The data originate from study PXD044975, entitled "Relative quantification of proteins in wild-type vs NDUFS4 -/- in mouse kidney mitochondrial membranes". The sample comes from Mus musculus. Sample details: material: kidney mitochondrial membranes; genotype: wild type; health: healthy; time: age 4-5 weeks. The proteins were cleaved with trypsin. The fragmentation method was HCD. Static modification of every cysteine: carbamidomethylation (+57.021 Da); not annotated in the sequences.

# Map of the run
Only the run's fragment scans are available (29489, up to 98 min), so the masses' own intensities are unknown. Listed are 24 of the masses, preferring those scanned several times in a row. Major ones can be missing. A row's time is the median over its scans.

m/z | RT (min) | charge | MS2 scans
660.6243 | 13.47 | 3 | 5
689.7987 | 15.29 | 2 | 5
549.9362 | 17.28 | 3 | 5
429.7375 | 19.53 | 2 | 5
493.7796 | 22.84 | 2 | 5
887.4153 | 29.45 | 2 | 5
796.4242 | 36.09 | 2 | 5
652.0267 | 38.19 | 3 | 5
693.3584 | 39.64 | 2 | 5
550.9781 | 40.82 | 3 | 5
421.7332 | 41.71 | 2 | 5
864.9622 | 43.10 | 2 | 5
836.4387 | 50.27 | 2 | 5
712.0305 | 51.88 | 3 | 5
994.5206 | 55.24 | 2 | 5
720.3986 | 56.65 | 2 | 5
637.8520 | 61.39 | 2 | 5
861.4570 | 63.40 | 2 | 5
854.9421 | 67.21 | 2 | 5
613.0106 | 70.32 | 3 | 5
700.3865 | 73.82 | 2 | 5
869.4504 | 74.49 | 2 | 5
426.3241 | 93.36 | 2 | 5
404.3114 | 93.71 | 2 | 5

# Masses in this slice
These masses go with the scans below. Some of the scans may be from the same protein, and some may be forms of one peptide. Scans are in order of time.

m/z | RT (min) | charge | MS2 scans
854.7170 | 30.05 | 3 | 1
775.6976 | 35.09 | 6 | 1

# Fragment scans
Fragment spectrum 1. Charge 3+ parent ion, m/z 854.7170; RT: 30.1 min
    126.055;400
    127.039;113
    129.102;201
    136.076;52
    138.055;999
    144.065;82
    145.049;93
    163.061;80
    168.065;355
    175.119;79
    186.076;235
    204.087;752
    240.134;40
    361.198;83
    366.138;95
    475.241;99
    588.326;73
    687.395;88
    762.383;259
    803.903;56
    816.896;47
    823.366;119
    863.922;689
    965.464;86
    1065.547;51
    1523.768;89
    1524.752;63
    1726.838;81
Peptide candidates:
1. KENSSYQVINWR, glycosylated (about 1038 Da of glycan, composition uncertain)	fairly high
Protein: UDP-glucuronosyltransferase 3A1 (Ugt3a1, Q3UP75)
Matched peaks:
136.076: immonium Y
138.055: HexNAc fragment oxonium
144.065: HexNAc fragment oxonium
168.065: HexNAc-2H2O oxonium
175.119: y1
186.076: HexNAc-H2O oxonium
204.087: HexNAc oxonium
240.134: b2-H2O
361.198: y2
366.138: HexHexNAc oxonium
475.241: y3
588.326: y4
687.395: y5
762.383: Y0^2+
863.922: Y1^2+
965.464: Y2^2+
1065.547: y8
1523.768: Y0
1726.838: Y1

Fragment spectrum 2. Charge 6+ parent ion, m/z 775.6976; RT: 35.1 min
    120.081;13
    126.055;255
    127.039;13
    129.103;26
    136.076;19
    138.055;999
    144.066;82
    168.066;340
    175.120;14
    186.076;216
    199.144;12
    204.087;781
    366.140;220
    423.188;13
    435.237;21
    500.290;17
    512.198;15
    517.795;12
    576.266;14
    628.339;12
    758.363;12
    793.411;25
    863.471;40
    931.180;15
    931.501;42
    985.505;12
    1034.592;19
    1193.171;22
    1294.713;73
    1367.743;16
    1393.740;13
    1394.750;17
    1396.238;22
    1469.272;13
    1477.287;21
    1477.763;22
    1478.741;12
Peptide candidates:
1. VVLVNTTHKPFDIHVLHPYR, glycosylated (about 2264 Da of glycan, composition uncertain)	fairly high
Protein: Low-density lipoprotein receptor-related protein 2 (Lrp2, A2ARV4)
Matched peaks:
120.081: immonium F
136.076: immonium Y
138.055: HexNAc fragment oxonium
144.066: HexNAc fragment oxonium
168.066: HexNAc-2H2O oxonium
175.120: y1
186.076: HexNAc-H2O oxonium
199.144: b2
204.087: HexNAc oxonium
366.140: HexHexNAc oxonium
435.237: y3
512.198: HexHexNAcFuc oxonium
517.795: y8^2+
863.471: Y1^3+
1034.592: y8
1193.171: Y0^2+
1294.713: Y1^2+
1367.743: Y1+Fuc^2+
1393.740: y11
1394.750: y11 iso1
1396.238: Y2^2+
1469.272: Y2+Fuc^2+

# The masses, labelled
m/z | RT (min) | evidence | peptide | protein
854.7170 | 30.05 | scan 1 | KENSSYQVINWR plus an N-glycan near 1038 Da; its composition is open | Ugt3a1
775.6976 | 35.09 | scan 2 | VVLVNTTHKPFDIHVLHPYR carrying about 2264 Da of N-glycan of unsettled composition | Lrp2